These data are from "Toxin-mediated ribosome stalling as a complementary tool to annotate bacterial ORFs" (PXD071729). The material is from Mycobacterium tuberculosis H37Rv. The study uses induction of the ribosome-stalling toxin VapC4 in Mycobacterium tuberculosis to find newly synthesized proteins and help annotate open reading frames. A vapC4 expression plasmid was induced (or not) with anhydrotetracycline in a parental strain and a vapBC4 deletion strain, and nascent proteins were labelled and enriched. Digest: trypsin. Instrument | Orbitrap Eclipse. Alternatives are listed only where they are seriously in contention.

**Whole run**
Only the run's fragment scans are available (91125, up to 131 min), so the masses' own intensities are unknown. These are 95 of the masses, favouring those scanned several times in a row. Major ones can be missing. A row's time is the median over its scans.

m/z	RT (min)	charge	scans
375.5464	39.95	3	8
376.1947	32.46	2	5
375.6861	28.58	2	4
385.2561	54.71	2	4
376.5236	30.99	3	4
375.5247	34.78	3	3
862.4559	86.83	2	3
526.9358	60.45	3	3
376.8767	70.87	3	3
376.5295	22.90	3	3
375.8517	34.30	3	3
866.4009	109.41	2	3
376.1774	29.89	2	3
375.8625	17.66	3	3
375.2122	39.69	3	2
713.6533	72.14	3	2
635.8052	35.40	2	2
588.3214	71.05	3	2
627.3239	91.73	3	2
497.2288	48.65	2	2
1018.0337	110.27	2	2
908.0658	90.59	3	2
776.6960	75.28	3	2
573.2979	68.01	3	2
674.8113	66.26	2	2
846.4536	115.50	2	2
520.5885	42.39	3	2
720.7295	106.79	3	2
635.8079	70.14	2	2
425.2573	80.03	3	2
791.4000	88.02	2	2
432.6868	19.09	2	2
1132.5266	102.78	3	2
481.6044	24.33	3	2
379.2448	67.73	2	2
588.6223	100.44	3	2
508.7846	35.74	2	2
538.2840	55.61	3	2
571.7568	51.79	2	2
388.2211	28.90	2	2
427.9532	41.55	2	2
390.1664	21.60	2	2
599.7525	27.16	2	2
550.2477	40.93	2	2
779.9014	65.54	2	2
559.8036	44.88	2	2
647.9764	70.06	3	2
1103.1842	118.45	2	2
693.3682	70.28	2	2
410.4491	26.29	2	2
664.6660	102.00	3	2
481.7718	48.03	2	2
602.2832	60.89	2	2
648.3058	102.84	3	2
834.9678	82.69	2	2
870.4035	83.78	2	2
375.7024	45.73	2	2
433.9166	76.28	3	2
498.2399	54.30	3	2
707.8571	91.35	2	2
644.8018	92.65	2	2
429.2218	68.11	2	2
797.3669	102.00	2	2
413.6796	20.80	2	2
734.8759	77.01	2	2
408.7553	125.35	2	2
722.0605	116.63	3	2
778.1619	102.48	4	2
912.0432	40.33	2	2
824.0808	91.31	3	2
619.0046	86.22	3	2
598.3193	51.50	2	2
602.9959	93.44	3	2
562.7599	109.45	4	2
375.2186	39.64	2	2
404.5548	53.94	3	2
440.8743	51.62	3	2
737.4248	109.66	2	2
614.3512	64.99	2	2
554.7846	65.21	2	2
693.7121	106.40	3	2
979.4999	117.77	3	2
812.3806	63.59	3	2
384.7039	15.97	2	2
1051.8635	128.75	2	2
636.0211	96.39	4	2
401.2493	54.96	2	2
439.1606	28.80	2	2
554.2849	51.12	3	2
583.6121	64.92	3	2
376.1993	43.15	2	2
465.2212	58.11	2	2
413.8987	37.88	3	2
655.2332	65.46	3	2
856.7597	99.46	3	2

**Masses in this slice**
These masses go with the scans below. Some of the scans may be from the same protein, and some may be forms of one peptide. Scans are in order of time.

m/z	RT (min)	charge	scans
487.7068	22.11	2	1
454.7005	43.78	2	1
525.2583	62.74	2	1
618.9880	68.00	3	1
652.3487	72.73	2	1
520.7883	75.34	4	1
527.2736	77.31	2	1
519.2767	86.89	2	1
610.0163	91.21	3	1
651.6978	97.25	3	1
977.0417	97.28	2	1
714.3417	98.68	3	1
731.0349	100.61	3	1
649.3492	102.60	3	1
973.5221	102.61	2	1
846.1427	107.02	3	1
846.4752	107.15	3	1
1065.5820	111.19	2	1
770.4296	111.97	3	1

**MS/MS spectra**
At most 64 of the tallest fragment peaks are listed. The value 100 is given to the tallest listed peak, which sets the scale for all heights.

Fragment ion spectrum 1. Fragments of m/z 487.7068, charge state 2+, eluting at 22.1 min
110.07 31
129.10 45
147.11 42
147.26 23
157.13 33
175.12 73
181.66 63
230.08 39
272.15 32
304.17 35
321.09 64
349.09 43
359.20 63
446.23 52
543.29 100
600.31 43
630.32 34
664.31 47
Marked peaks: no assignments
Putative IDs: unidentified

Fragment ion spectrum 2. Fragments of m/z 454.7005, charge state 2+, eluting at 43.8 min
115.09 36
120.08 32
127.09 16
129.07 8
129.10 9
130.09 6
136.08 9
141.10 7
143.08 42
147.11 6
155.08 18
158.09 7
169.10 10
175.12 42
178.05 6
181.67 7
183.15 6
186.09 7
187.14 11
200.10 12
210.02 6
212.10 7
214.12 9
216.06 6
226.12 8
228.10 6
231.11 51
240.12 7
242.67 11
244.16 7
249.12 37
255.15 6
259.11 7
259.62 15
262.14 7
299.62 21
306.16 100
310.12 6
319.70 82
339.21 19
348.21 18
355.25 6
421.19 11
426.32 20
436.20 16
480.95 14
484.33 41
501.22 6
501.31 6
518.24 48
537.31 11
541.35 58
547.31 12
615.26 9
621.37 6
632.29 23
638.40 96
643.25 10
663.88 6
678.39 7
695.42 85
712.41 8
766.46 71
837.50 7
Marked peaks:
175.12: y1
306.16: y2
421.19: y3
518.24: y4
259.62: y4++
632.29: y5
158.09: y1-NH3
615.26: y5-NH3
259.11: b2-H2O
249.12: a2
120.08: imm. F
Putative IDs:
1. EFNPDMR | 99%
From: S-sulfocysteine synthase (cysK2, Q79FV4)
Further peaks fit a co-eluting peptide: AAAGPGPLVR [z=2] - b2 143.08, b3 214.12, y4 484.33, y5 541.35, y6 638.40, y7 695.42, y8 766.46, y9 837.50

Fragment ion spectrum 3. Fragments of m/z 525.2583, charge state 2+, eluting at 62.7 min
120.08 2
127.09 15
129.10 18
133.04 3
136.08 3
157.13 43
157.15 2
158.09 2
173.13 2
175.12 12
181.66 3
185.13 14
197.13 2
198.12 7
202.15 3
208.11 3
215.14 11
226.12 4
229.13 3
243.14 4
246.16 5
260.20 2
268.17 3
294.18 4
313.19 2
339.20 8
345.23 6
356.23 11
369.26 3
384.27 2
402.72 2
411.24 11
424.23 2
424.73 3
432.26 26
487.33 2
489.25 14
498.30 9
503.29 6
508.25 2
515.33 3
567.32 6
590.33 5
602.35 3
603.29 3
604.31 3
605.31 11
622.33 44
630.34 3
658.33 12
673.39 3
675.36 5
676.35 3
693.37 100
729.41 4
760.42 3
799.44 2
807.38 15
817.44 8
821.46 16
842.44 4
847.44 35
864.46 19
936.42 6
Marked peaks:
489.25: y5
603.29: y6
807.38: y8
936.42: y9
243.14: b2
129.10: y1-H2O
215.14: a2
120.08: imm. F
Putative IDs:
1. LEGFNPGGMK | 90%
From: S-sulfocysteine synthase (cysK2, Q79FV4)
Further peaks fit a co-eluting peptide: RLVEC(cam)VGSADVQLK [z=3] - y2 260.20, b3 369.26, y4 487.33, b4 498.30, y5 602.35, b5 658.33, y6 673.39, y7 760.42, y8 817.44

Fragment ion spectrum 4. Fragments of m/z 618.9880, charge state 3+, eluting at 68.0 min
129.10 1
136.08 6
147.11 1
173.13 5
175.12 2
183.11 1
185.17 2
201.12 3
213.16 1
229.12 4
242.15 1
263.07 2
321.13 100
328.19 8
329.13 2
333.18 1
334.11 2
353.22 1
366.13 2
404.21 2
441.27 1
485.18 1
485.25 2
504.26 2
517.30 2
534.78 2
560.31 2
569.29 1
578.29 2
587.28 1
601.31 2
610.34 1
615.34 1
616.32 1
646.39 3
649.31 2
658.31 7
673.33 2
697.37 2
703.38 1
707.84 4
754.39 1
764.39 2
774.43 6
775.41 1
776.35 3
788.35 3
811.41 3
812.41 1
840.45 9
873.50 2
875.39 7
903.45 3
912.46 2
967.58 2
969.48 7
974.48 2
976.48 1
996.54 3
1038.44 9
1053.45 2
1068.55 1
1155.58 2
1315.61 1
Marked peaks:
175.12: y1
560.31: y6
697.37: y7
754.39: y8
811.41: y9
912.46: y10
969.48: y11
485.25: y11++
1068.55: y12
534.78: y12++
1155.58: y13
578.29: y13++
1315.61: y14
658.31: y14++
707.84: y15++
764.39: y16++
229.12: b2
328.19: b3
441.27: b4
569.29: y13-H2O++
649.31: y14-H2O++
201.12: a2
Putative IDs:
1. IDVLVC(cam)SVGTGGHSAGVAR | 99%
From: S-sulfocysteine synthase (cysK2, Q79FV4)

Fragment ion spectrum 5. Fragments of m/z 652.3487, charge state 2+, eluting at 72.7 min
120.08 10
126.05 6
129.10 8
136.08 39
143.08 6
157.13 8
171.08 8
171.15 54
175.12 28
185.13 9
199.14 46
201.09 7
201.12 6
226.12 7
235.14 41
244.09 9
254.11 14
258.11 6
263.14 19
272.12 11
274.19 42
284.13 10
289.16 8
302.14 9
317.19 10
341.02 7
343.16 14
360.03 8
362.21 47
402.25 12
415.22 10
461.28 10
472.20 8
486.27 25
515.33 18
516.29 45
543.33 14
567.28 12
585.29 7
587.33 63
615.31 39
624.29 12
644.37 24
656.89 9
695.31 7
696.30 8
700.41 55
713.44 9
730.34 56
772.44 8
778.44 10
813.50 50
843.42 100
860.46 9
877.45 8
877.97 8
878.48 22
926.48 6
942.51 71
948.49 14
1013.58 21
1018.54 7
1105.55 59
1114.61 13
Marked peaks:
175.12: y1
274.19: y2
486.27: y4
615.31: y5
730.34: y6
843.42: y7
1105.55: y9
199.14: b2
362.21: b3
461.28: b4
171.15: a2
235.14: internal-VY-CO
263.14: internal-VY
136.08: imm. Y
Putative IDs:
1. VVYVIDEPDVR | 99%
From: Conserved protein (Rv2616, O06198)
Further peaks fit a co-eluting peptide: TSTAELLAGNGLR [z=2] - y5 516.29, y6 587.33, y7 700.41, y8 813.50, y10 1013.58

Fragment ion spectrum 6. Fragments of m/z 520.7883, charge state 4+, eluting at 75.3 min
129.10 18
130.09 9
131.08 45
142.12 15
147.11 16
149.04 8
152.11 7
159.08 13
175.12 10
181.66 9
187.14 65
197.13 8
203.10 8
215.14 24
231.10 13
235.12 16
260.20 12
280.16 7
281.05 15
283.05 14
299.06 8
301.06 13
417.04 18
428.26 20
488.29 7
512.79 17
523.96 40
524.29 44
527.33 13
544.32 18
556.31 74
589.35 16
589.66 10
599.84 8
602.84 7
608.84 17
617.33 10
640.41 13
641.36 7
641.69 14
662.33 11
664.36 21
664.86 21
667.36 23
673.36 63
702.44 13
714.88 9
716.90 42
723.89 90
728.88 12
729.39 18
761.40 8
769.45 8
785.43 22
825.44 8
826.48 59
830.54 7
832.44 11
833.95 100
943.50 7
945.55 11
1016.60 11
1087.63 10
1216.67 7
Marked peaks:
175.12: y1
602.84: y10++
667.36: y11++
716.90: y12++
785.43: y13++
523.96: y13+++
833.95: y14++
556.31: y14+++
641.36: y17+++
159.08: b2
825.44: y14-NH3++
131.08: a2
524.29: y13+++ M+1
641.69: y17+++ M+1
Putative IDs:
1. SAGVVPHVENLTRPTYALR | 90%
From: Probable enoyl-CoA hydratase EchA12 (echA12, P9WNN7)

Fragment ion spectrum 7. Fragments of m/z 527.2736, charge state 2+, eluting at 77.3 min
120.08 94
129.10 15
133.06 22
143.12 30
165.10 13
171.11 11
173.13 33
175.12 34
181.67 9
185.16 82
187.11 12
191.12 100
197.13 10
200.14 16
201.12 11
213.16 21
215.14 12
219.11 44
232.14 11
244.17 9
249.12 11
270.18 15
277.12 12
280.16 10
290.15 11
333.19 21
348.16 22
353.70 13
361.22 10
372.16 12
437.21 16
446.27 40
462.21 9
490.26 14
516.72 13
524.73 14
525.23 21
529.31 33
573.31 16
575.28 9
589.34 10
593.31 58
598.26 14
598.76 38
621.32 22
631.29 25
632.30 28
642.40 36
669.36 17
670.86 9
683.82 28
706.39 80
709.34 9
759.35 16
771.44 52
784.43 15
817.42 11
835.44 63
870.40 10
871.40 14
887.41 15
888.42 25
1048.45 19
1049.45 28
Marked peaks:
175.12: y1
232.14: y2
333.19: y3
446.27: y4
593.31: y5
706.39: y6
353.70: y6++
835.44: y7
219.11: b2
348.16: b3
529.31: y5-CH4SO
642.40: y6-CH4SO
771.44: y7-CH4SO
817.42: y7-H2O
191.12: a2
120.08: imm. F
Putative IDs:
1. AFEIM(ox)LTGR | 99%
From: Probable enoyl-CoA hydratase EchA12 (echA12, P9WNN7)
Further peaks fit a co-eluting peptide: LVGLFC(cam)QQGHFDR [z=3] - b2 213.16, b3 270.18, y2 290.15, y3 437.21, y5 631.29, y6 759.35, y7 887.41

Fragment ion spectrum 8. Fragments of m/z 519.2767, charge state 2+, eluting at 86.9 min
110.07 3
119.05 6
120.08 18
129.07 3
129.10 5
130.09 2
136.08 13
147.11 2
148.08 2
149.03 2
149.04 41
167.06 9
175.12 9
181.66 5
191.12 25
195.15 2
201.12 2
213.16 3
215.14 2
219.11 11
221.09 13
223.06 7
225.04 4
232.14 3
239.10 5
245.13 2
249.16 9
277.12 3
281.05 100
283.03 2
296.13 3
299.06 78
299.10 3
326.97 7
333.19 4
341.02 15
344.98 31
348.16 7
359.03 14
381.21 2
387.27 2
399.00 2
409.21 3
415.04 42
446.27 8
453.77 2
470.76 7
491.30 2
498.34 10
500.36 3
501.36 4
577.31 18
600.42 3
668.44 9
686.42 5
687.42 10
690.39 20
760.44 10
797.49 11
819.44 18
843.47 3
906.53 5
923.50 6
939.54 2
Against scan 7, the neutral mass is about 15.99 Da lighter. Shared peaks include scan 7's b2, b3, y1, y2, y3 and y4. Shifted by that mass: that scan's y5 to 577.31, y6 to 690.39, y7 to 819.44.
Marked peaks:
175.12: y1
232.14: y2
333.19: y3
446.27: y4
577.31: y5
690.39: y6
819.44: y7
219.11: b2
348.16: b3
191.12: a2
120.08: imm. F
Putative IDs:
1. AFEIMLTGR | 99%
From: Probable enoyl-CoA hydratase EchA12 (echA12, P9WNN7)

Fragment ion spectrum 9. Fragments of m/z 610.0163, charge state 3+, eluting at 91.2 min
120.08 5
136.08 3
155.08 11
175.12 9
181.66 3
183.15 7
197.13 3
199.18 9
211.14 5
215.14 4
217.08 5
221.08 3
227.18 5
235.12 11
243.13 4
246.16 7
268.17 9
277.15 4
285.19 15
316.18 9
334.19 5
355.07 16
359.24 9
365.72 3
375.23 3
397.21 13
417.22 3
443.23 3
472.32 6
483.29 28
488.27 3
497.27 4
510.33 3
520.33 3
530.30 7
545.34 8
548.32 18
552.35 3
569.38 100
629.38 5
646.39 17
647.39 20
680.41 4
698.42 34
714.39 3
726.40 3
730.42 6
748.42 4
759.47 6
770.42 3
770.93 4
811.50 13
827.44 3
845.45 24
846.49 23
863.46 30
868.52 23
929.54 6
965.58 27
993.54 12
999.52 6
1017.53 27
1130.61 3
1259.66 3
Marked peaks:
175.12: y1
246.16: y2
359.24: y3
472.32: y4
569.38: y5
285.19: y5++
698.42: y6
811.50: y7
868.52: y8
965.58: y9
483.29: y9++
235.12: b2
334.19: b3
548.32: b5
647.39: b6
863.46: b8
1017.53: b10
1130.61: b11
1259.66: b12
552.35: y5-NH3
680.41: y6-H2O
316.18: b3-H2O
417.22: b4-H2O
530.30: b5-H2O
629.38: b6-H2O
730.42: b7-H2O
365.72: b7-H2O++
845.45: b8-H2O
999.52: b10-H2O
726.40: b14-H2O++
520.33: a5
155.08: internal-PG
183.15: internal-PI-CO
197.13: internal-PV
199.18: internal-II-CO
211.14: internal-PI
215.14: internal-TL
217.08: internal-TD
227.18: internal-II
243.13: internal-LE
268.17: internal-PGL
397.21: internal-PGLE
510.33: internal-PVTLV
Putative IDs:
1. HPVTLVTDPGLEPIIAR | 99%
From: S-sulfocysteine synthase (cysK2, Q79FV4)

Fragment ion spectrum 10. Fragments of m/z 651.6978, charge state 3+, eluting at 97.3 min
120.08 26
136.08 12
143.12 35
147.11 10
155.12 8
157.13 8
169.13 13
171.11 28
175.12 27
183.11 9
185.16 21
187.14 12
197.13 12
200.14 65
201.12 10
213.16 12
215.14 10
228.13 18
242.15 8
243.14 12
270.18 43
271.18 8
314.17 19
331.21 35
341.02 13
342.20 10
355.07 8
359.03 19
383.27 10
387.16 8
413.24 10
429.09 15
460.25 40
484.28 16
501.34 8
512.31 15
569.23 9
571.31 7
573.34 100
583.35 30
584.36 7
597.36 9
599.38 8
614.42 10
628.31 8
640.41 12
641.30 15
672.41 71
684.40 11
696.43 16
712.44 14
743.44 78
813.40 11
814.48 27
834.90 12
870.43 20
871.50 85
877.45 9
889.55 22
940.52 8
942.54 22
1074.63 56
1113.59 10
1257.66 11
Marked peaks:
175.12: y1
331.21: y3
460.25: y4
573.34: y5
672.41: y6
743.44: y7
814.48: y8
871.50: y9
942.54: y10
1113.59: y12
1257.66: y14
171.11: b2
270.18: b3
383.27: b4
512.31: b5
583.35: b6
696.43: b7
143.12: a2
185.16: internal-VL-CO
213.16: internal-VL
215.14: internal-LE-CO
242.15: internal-ALG
243.14: internal-LE
314.17: internal-LEA
342.20: internal-VLE
413.24: internal-VLEA
Putative IDs:
1. AVVLEALGSGNAGAAVIEGVR | 99%
From: L-asparaginase (ansA, P9WPX5)
Further peaks fit a co-eluting peptide: NIGQFQLIQLK [z=2] - y1 147.11, b2 228.13, y4 501.34, y5 614.42, y7 889.55, y9 1074.63

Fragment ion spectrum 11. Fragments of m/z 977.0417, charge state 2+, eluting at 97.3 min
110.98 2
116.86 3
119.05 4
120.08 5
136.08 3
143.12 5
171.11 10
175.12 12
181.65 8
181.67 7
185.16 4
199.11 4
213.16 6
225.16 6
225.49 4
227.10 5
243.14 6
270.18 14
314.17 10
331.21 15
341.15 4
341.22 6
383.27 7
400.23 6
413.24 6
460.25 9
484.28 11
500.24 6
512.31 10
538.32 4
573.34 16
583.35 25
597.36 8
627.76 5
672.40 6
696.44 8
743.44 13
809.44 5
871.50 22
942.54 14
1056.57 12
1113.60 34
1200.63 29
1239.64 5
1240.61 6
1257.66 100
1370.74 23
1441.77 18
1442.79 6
Same neutral mass as scan 10, in a different charge state and at about the same time. Recurring here: scan 10's y4, y5, y6, y7, y9, y10, y12 and y14.
Marked peaks:
175.12: y1
331.21: y3
460.25: y4
573.34: y5
672.40: y6
743.44: y7
871.50: y9
942.54: y10
1113.60: y12
1200.63: y13
1257.66: y14
1370.74: y15
1441.77: y16
171.11: b2
270.18: b3
383.27: b4
512.31: b5
583.35: b6
696.44: b7
1239.64: y14-H2O
143.12: a2
185.16: internal-VL-CO
213.16: internal-VL
243.14: internal-LE
314.17: internal-LEA
413.24: internal-VLEA
Putative IDs:
1. AVVLEALGSGNAGAAVIEGVR | 99%
From: L-asparaginase (ansA, P9WPX5)

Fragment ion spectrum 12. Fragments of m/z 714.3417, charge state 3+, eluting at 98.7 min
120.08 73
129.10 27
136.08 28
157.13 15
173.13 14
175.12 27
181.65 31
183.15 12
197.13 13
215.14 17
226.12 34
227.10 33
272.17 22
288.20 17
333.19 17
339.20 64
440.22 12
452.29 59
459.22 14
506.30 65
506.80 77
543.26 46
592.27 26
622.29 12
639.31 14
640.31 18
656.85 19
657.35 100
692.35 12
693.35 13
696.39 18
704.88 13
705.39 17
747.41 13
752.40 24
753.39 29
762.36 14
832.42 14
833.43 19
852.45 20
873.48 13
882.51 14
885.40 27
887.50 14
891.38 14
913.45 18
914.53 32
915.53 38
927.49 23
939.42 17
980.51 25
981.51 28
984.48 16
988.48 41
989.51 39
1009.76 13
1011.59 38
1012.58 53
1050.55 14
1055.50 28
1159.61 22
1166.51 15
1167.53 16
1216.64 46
Marked peaks:
175.12: y1
592.27: y4
762.36: y6
988.48: y8
543.26: y9++
885.40: b7
984.48: b8
1055.50: b9
120.08: imm. F
Putative IDs:
1. AFDEVHWVAPPEAVWAC(cam)R as its M+1 isotope | 75%
From: S-sulfocysteine synthase (cysK2, Q79FV4), if the peptide is right

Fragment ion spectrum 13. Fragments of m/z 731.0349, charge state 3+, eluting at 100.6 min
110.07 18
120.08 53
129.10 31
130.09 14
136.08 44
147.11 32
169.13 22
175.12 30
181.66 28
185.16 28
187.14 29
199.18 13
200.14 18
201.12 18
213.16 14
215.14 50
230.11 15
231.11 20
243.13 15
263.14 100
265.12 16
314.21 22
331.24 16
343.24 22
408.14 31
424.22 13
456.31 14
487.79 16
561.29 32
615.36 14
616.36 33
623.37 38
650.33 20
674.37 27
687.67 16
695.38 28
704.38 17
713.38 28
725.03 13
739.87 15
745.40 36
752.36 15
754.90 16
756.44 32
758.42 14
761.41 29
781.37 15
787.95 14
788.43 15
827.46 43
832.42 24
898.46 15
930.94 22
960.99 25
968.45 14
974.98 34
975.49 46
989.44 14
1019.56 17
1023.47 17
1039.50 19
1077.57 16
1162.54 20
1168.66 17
Marked peaks:
147.11: y1
331.24: y3
561.29: y5
674.37: y6
761.41: y7
898.46: y8
832.42: y15++
974.98: y18++
650.33: y18+++
1039.50: y19++
243.13: b2
930.94: b17++
129.10: y1-H2O
130.09: y1-NH3
200.14: y2-H2O
201.12: y2-NH3
314.21: y3-NH3
1162.54: b11-H2O
215.14: a2
725.03: prec-H2O+++
110.07: imm. H
975.49: y18++ M+1
Putative IDs:
1. LEDGLDHLEGTLHSLDDLAK | 90%
From: ATPase (Rv1444c, O06815)

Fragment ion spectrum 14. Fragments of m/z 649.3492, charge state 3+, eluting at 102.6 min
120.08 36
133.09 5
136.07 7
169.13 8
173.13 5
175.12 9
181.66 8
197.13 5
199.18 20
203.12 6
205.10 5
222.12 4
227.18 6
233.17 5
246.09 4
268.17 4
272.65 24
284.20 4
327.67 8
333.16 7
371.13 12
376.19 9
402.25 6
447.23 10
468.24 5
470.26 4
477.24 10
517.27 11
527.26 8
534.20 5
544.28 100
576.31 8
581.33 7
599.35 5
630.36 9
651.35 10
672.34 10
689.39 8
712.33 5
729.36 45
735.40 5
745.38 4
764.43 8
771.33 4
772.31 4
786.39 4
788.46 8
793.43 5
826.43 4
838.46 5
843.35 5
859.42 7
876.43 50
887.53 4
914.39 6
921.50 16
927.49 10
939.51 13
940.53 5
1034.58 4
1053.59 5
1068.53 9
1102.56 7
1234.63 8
Marked peaks:
175.12: y1
376.19: y3
447.23: y4
544.28: y5
272.65: y5++
672.34: y6
729.36: y7
876.43: y8
1234.63: y12
227.18: b2
284.20: b3
599.35: b6
527.26: y5-NH3
327.67: y6-H2O++
581.33: b6-H2O
838.46: b9-H2O
939.51: b10-H2O
199.18: a2
205.10: internal-FG
333.16: internal-FGQ
120.08: imm. F
Putative IDs:
1. LIGVDTIGSTIFGQPASNR | 99%
From: S-sulfocysteine synthase (cysK2, Q79FV4)

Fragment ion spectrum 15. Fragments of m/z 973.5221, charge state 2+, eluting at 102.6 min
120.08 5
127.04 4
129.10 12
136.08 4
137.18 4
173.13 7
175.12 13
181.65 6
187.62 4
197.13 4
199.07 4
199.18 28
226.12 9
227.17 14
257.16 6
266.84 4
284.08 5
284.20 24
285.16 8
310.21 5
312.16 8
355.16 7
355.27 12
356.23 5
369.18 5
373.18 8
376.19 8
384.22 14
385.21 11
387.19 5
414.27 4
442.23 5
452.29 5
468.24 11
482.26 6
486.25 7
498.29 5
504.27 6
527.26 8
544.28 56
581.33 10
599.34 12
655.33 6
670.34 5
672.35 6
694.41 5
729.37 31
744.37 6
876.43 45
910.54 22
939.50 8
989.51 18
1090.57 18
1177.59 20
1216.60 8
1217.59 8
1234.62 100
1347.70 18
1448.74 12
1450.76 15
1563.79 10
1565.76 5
Same neutral mass as scan 14, at another charge and at about the same time. Shared peaks include that scan's b6, y1, y3, y5, y6, y7, y8 and y12.
Marked peaks:
175.12: y1
376.19: y3
544.28: y5
672.35: y6
729.37: y7
876.43: y8
989.51: y9
1090.57: y10
1177.59: y11
1234.62: y12
1347.70: y13
1448.74: y14
1563.79: y15
227.17: b2
284.20: b3
498.29: b5
599.34: b6
527.26: y5-NH3
655.33: y6-NH3
486.25: y9-H2O++
1216.60: y12-H2O
1217.59: y12-NH3
581.33: b6-H2O
694.41: b7-H2O
199.18: a2
226.12: internal-QP
385.21: internal-IGVD
120.08: imm. F
Putative IDs:
1. LIGVDTIGSTIFGQPASNR | 99%
From: S-sulfocysteine synthase (cysK2, Q79FV4)

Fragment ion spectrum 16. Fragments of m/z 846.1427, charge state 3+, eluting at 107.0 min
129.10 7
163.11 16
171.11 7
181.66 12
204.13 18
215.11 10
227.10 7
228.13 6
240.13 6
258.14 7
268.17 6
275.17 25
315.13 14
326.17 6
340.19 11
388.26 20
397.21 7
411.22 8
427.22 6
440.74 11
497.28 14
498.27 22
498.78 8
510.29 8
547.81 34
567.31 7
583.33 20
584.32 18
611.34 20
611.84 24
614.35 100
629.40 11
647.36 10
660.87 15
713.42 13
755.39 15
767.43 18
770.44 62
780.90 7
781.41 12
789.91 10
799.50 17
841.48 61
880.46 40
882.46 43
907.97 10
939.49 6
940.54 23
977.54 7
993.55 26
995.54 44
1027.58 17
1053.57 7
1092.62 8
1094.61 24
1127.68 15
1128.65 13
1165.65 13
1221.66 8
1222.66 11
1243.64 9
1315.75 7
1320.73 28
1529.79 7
Marked peaks:
204.13: y2
275.17: y3
388.26: y4
629.40: y7
799.50: y9
1127.68: y13
1315.75: y15
584.32: b6
880.46: b10
440.74: b10++
993.55: b11
497.28: b11++
1092.62: b12
1221.66: b13
129.10: y1-H2O
258.14: y3-NH3
228.13: internal-GLG
397.21: internal-DIAP
1222.66: b13 M+1
Putative IDs:
1. ARGDIAPGAAIVESTGGTLGLGLALAGK | 90%
From: S-sulfocysteine synthase (cysK2, Q79FV4)

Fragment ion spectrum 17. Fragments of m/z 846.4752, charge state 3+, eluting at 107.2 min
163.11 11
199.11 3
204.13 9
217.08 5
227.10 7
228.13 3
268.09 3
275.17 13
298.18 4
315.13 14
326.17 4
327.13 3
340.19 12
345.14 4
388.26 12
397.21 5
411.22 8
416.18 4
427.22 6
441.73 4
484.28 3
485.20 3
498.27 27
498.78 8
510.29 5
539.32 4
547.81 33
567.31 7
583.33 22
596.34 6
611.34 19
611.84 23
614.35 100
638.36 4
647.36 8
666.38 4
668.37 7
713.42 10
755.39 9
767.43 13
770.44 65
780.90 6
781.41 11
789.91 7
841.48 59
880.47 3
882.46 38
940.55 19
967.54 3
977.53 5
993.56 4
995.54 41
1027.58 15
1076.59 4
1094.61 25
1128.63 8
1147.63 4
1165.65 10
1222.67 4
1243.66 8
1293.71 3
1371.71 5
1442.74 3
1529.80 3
Marked peaks:
204.13: y2
275.17: y3
388.26: y4
880.47: b10
993.56: b11
611.34: b13++
611.84: b13++ M+1
Putative IDs:
1. ARGDIAPGAAIVESTGGTLGLGLALAGK as its M+1 isotope | 55%
From: S-sulfocysteine synthase (cysK2, Q79FV4), if the peptide is right

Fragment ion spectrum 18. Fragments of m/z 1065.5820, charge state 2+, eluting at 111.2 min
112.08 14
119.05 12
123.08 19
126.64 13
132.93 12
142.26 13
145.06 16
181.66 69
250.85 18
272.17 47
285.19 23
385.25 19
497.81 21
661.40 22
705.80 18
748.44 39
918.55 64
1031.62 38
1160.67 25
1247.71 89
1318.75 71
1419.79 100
Marked peaks:
272.17: y2
385.25: y3
661.40: y5
748.44: y6
918.55: y8
1031.62: y9
1160.67: y10
1247.71: y11
1318.75: y12
1419.79: y13
Putative IDs:
1. AAGINNGLTASELGLSYLLPR | 99%
From: Probable enoyl-CoA hydratase EchA12 (echA12, P9WNN7)

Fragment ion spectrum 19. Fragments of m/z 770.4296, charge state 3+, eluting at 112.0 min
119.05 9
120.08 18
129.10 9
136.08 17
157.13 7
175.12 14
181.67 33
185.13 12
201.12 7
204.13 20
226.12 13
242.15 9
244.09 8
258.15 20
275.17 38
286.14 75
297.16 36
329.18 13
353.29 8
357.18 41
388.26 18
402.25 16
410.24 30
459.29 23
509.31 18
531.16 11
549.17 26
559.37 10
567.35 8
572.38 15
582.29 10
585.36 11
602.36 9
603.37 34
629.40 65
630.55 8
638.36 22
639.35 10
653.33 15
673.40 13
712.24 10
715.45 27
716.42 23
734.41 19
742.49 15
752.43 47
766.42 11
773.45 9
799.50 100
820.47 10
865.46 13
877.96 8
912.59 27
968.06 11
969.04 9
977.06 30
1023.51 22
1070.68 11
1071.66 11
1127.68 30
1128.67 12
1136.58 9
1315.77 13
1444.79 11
Against scan 16, this peptide measures about 227.14 Da lighter. The peaks in common include that scan's y2, y3, y4, y7, y9, y13 and y15. Shifted by that mass: scan 16's b6 to 357.18 (b4 here), b10 to 653.33 (b8 here), b11 to 766.42 (b9 here).
Marked peaks:
204.13: y2
275.17: y3
388.26: y4
459.29: y5
572.38: y6
629.40: y7
742.49: y8
799.50: y9
912.59: y10
1127.68: y13
1315.77: y15
1444.79: y16
977.06: y22++
286.14: b3
357.18: b4
582.29: b7
653.33: b8
766.42: b9
129.10: y1-H2O
820.47: y18-NH3++
968.06: y22-H2O++
258.15: a3
329.18: a4
157.13: internal-IA-CO
185.13: internal-IA
226.12: internal-APG
242.15: internal-GLA
297.16: internal-APGA
410.24: internal-PGAAI
509.31: internal-PGAAIV
Putative IDs:
1. GDIAPGAAIVESTGGTLGLGLALAGK | 99%
From: S-sulfocysteine synthase (cysK2, Q79FV4)

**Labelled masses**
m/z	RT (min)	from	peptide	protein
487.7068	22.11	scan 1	unlabelled	-
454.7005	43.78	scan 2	EFNPDMR	cysK2
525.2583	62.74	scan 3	LEGFNPGGMK	cysK2
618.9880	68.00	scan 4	IDVLVC(cam)SVGTGGHSAGVAR	cysK2
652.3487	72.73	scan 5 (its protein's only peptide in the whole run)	VVYVIDEPDVR	Conserved protein (O06198) (rests on one peptide)
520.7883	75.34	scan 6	SAGVVPHVENLTRPTYALR	echA12
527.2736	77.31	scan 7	AFEIM(ox)LTGR	echA12
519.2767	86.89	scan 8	AFEIMLTGR	echA12
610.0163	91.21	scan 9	HPVTLVTDPGLEPIIAR	cysK2
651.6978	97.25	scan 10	AVVLEALGSGNAGAAVIEGVR	ansA
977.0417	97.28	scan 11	AVVLEALGSGNAGAAVIEGVR	ansA
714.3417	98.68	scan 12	AFDEVHWVAPPEAVWAC(cam)R as its M+1 isotope (uncertain)	cysK2, if the peptide is right
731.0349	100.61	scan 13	LEDGLDHLEGTLHSLDDLAK	ATPase (O06815)
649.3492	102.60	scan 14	LIGVDTIGSTIFGQPASNR	cysK2
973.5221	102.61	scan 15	LIGVDTIGSTIFGQPASNR	cysK2
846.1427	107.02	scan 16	ARGDIAPGAAIVESTGGTLGLGLALAGK	cysK2
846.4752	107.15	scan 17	ARGDIAPGAAIVESTGGTLGLGLALAGK as its M+1 isotope (uncertain)	cysK2, if the peptide is right
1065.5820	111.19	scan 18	AAGINNGLTASELGLSYLLPR	echA12
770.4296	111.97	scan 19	GDIAPGAAIVESTGGTLGLGLALAGK	cysK2

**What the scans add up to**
- Scans 2, 3, 4, 9, 14, 15, 16 and 19: 7 peptides of S-sulfocysteine synthase (cysK2, Q79FV4). These scans cover residues 56-65, 78-105, 109-125, 193-211 and 215-240 of its 372 residues. Scans 12 and 17 may belong here too.
- Scans 6, 7, 8 and 18: 3 peptides of Probable enoyl-CoA hydratase EchA12 (echA12, P9WNN7). These scans cover residues 84-102, 153-173 and 180-188 of its 285 residues.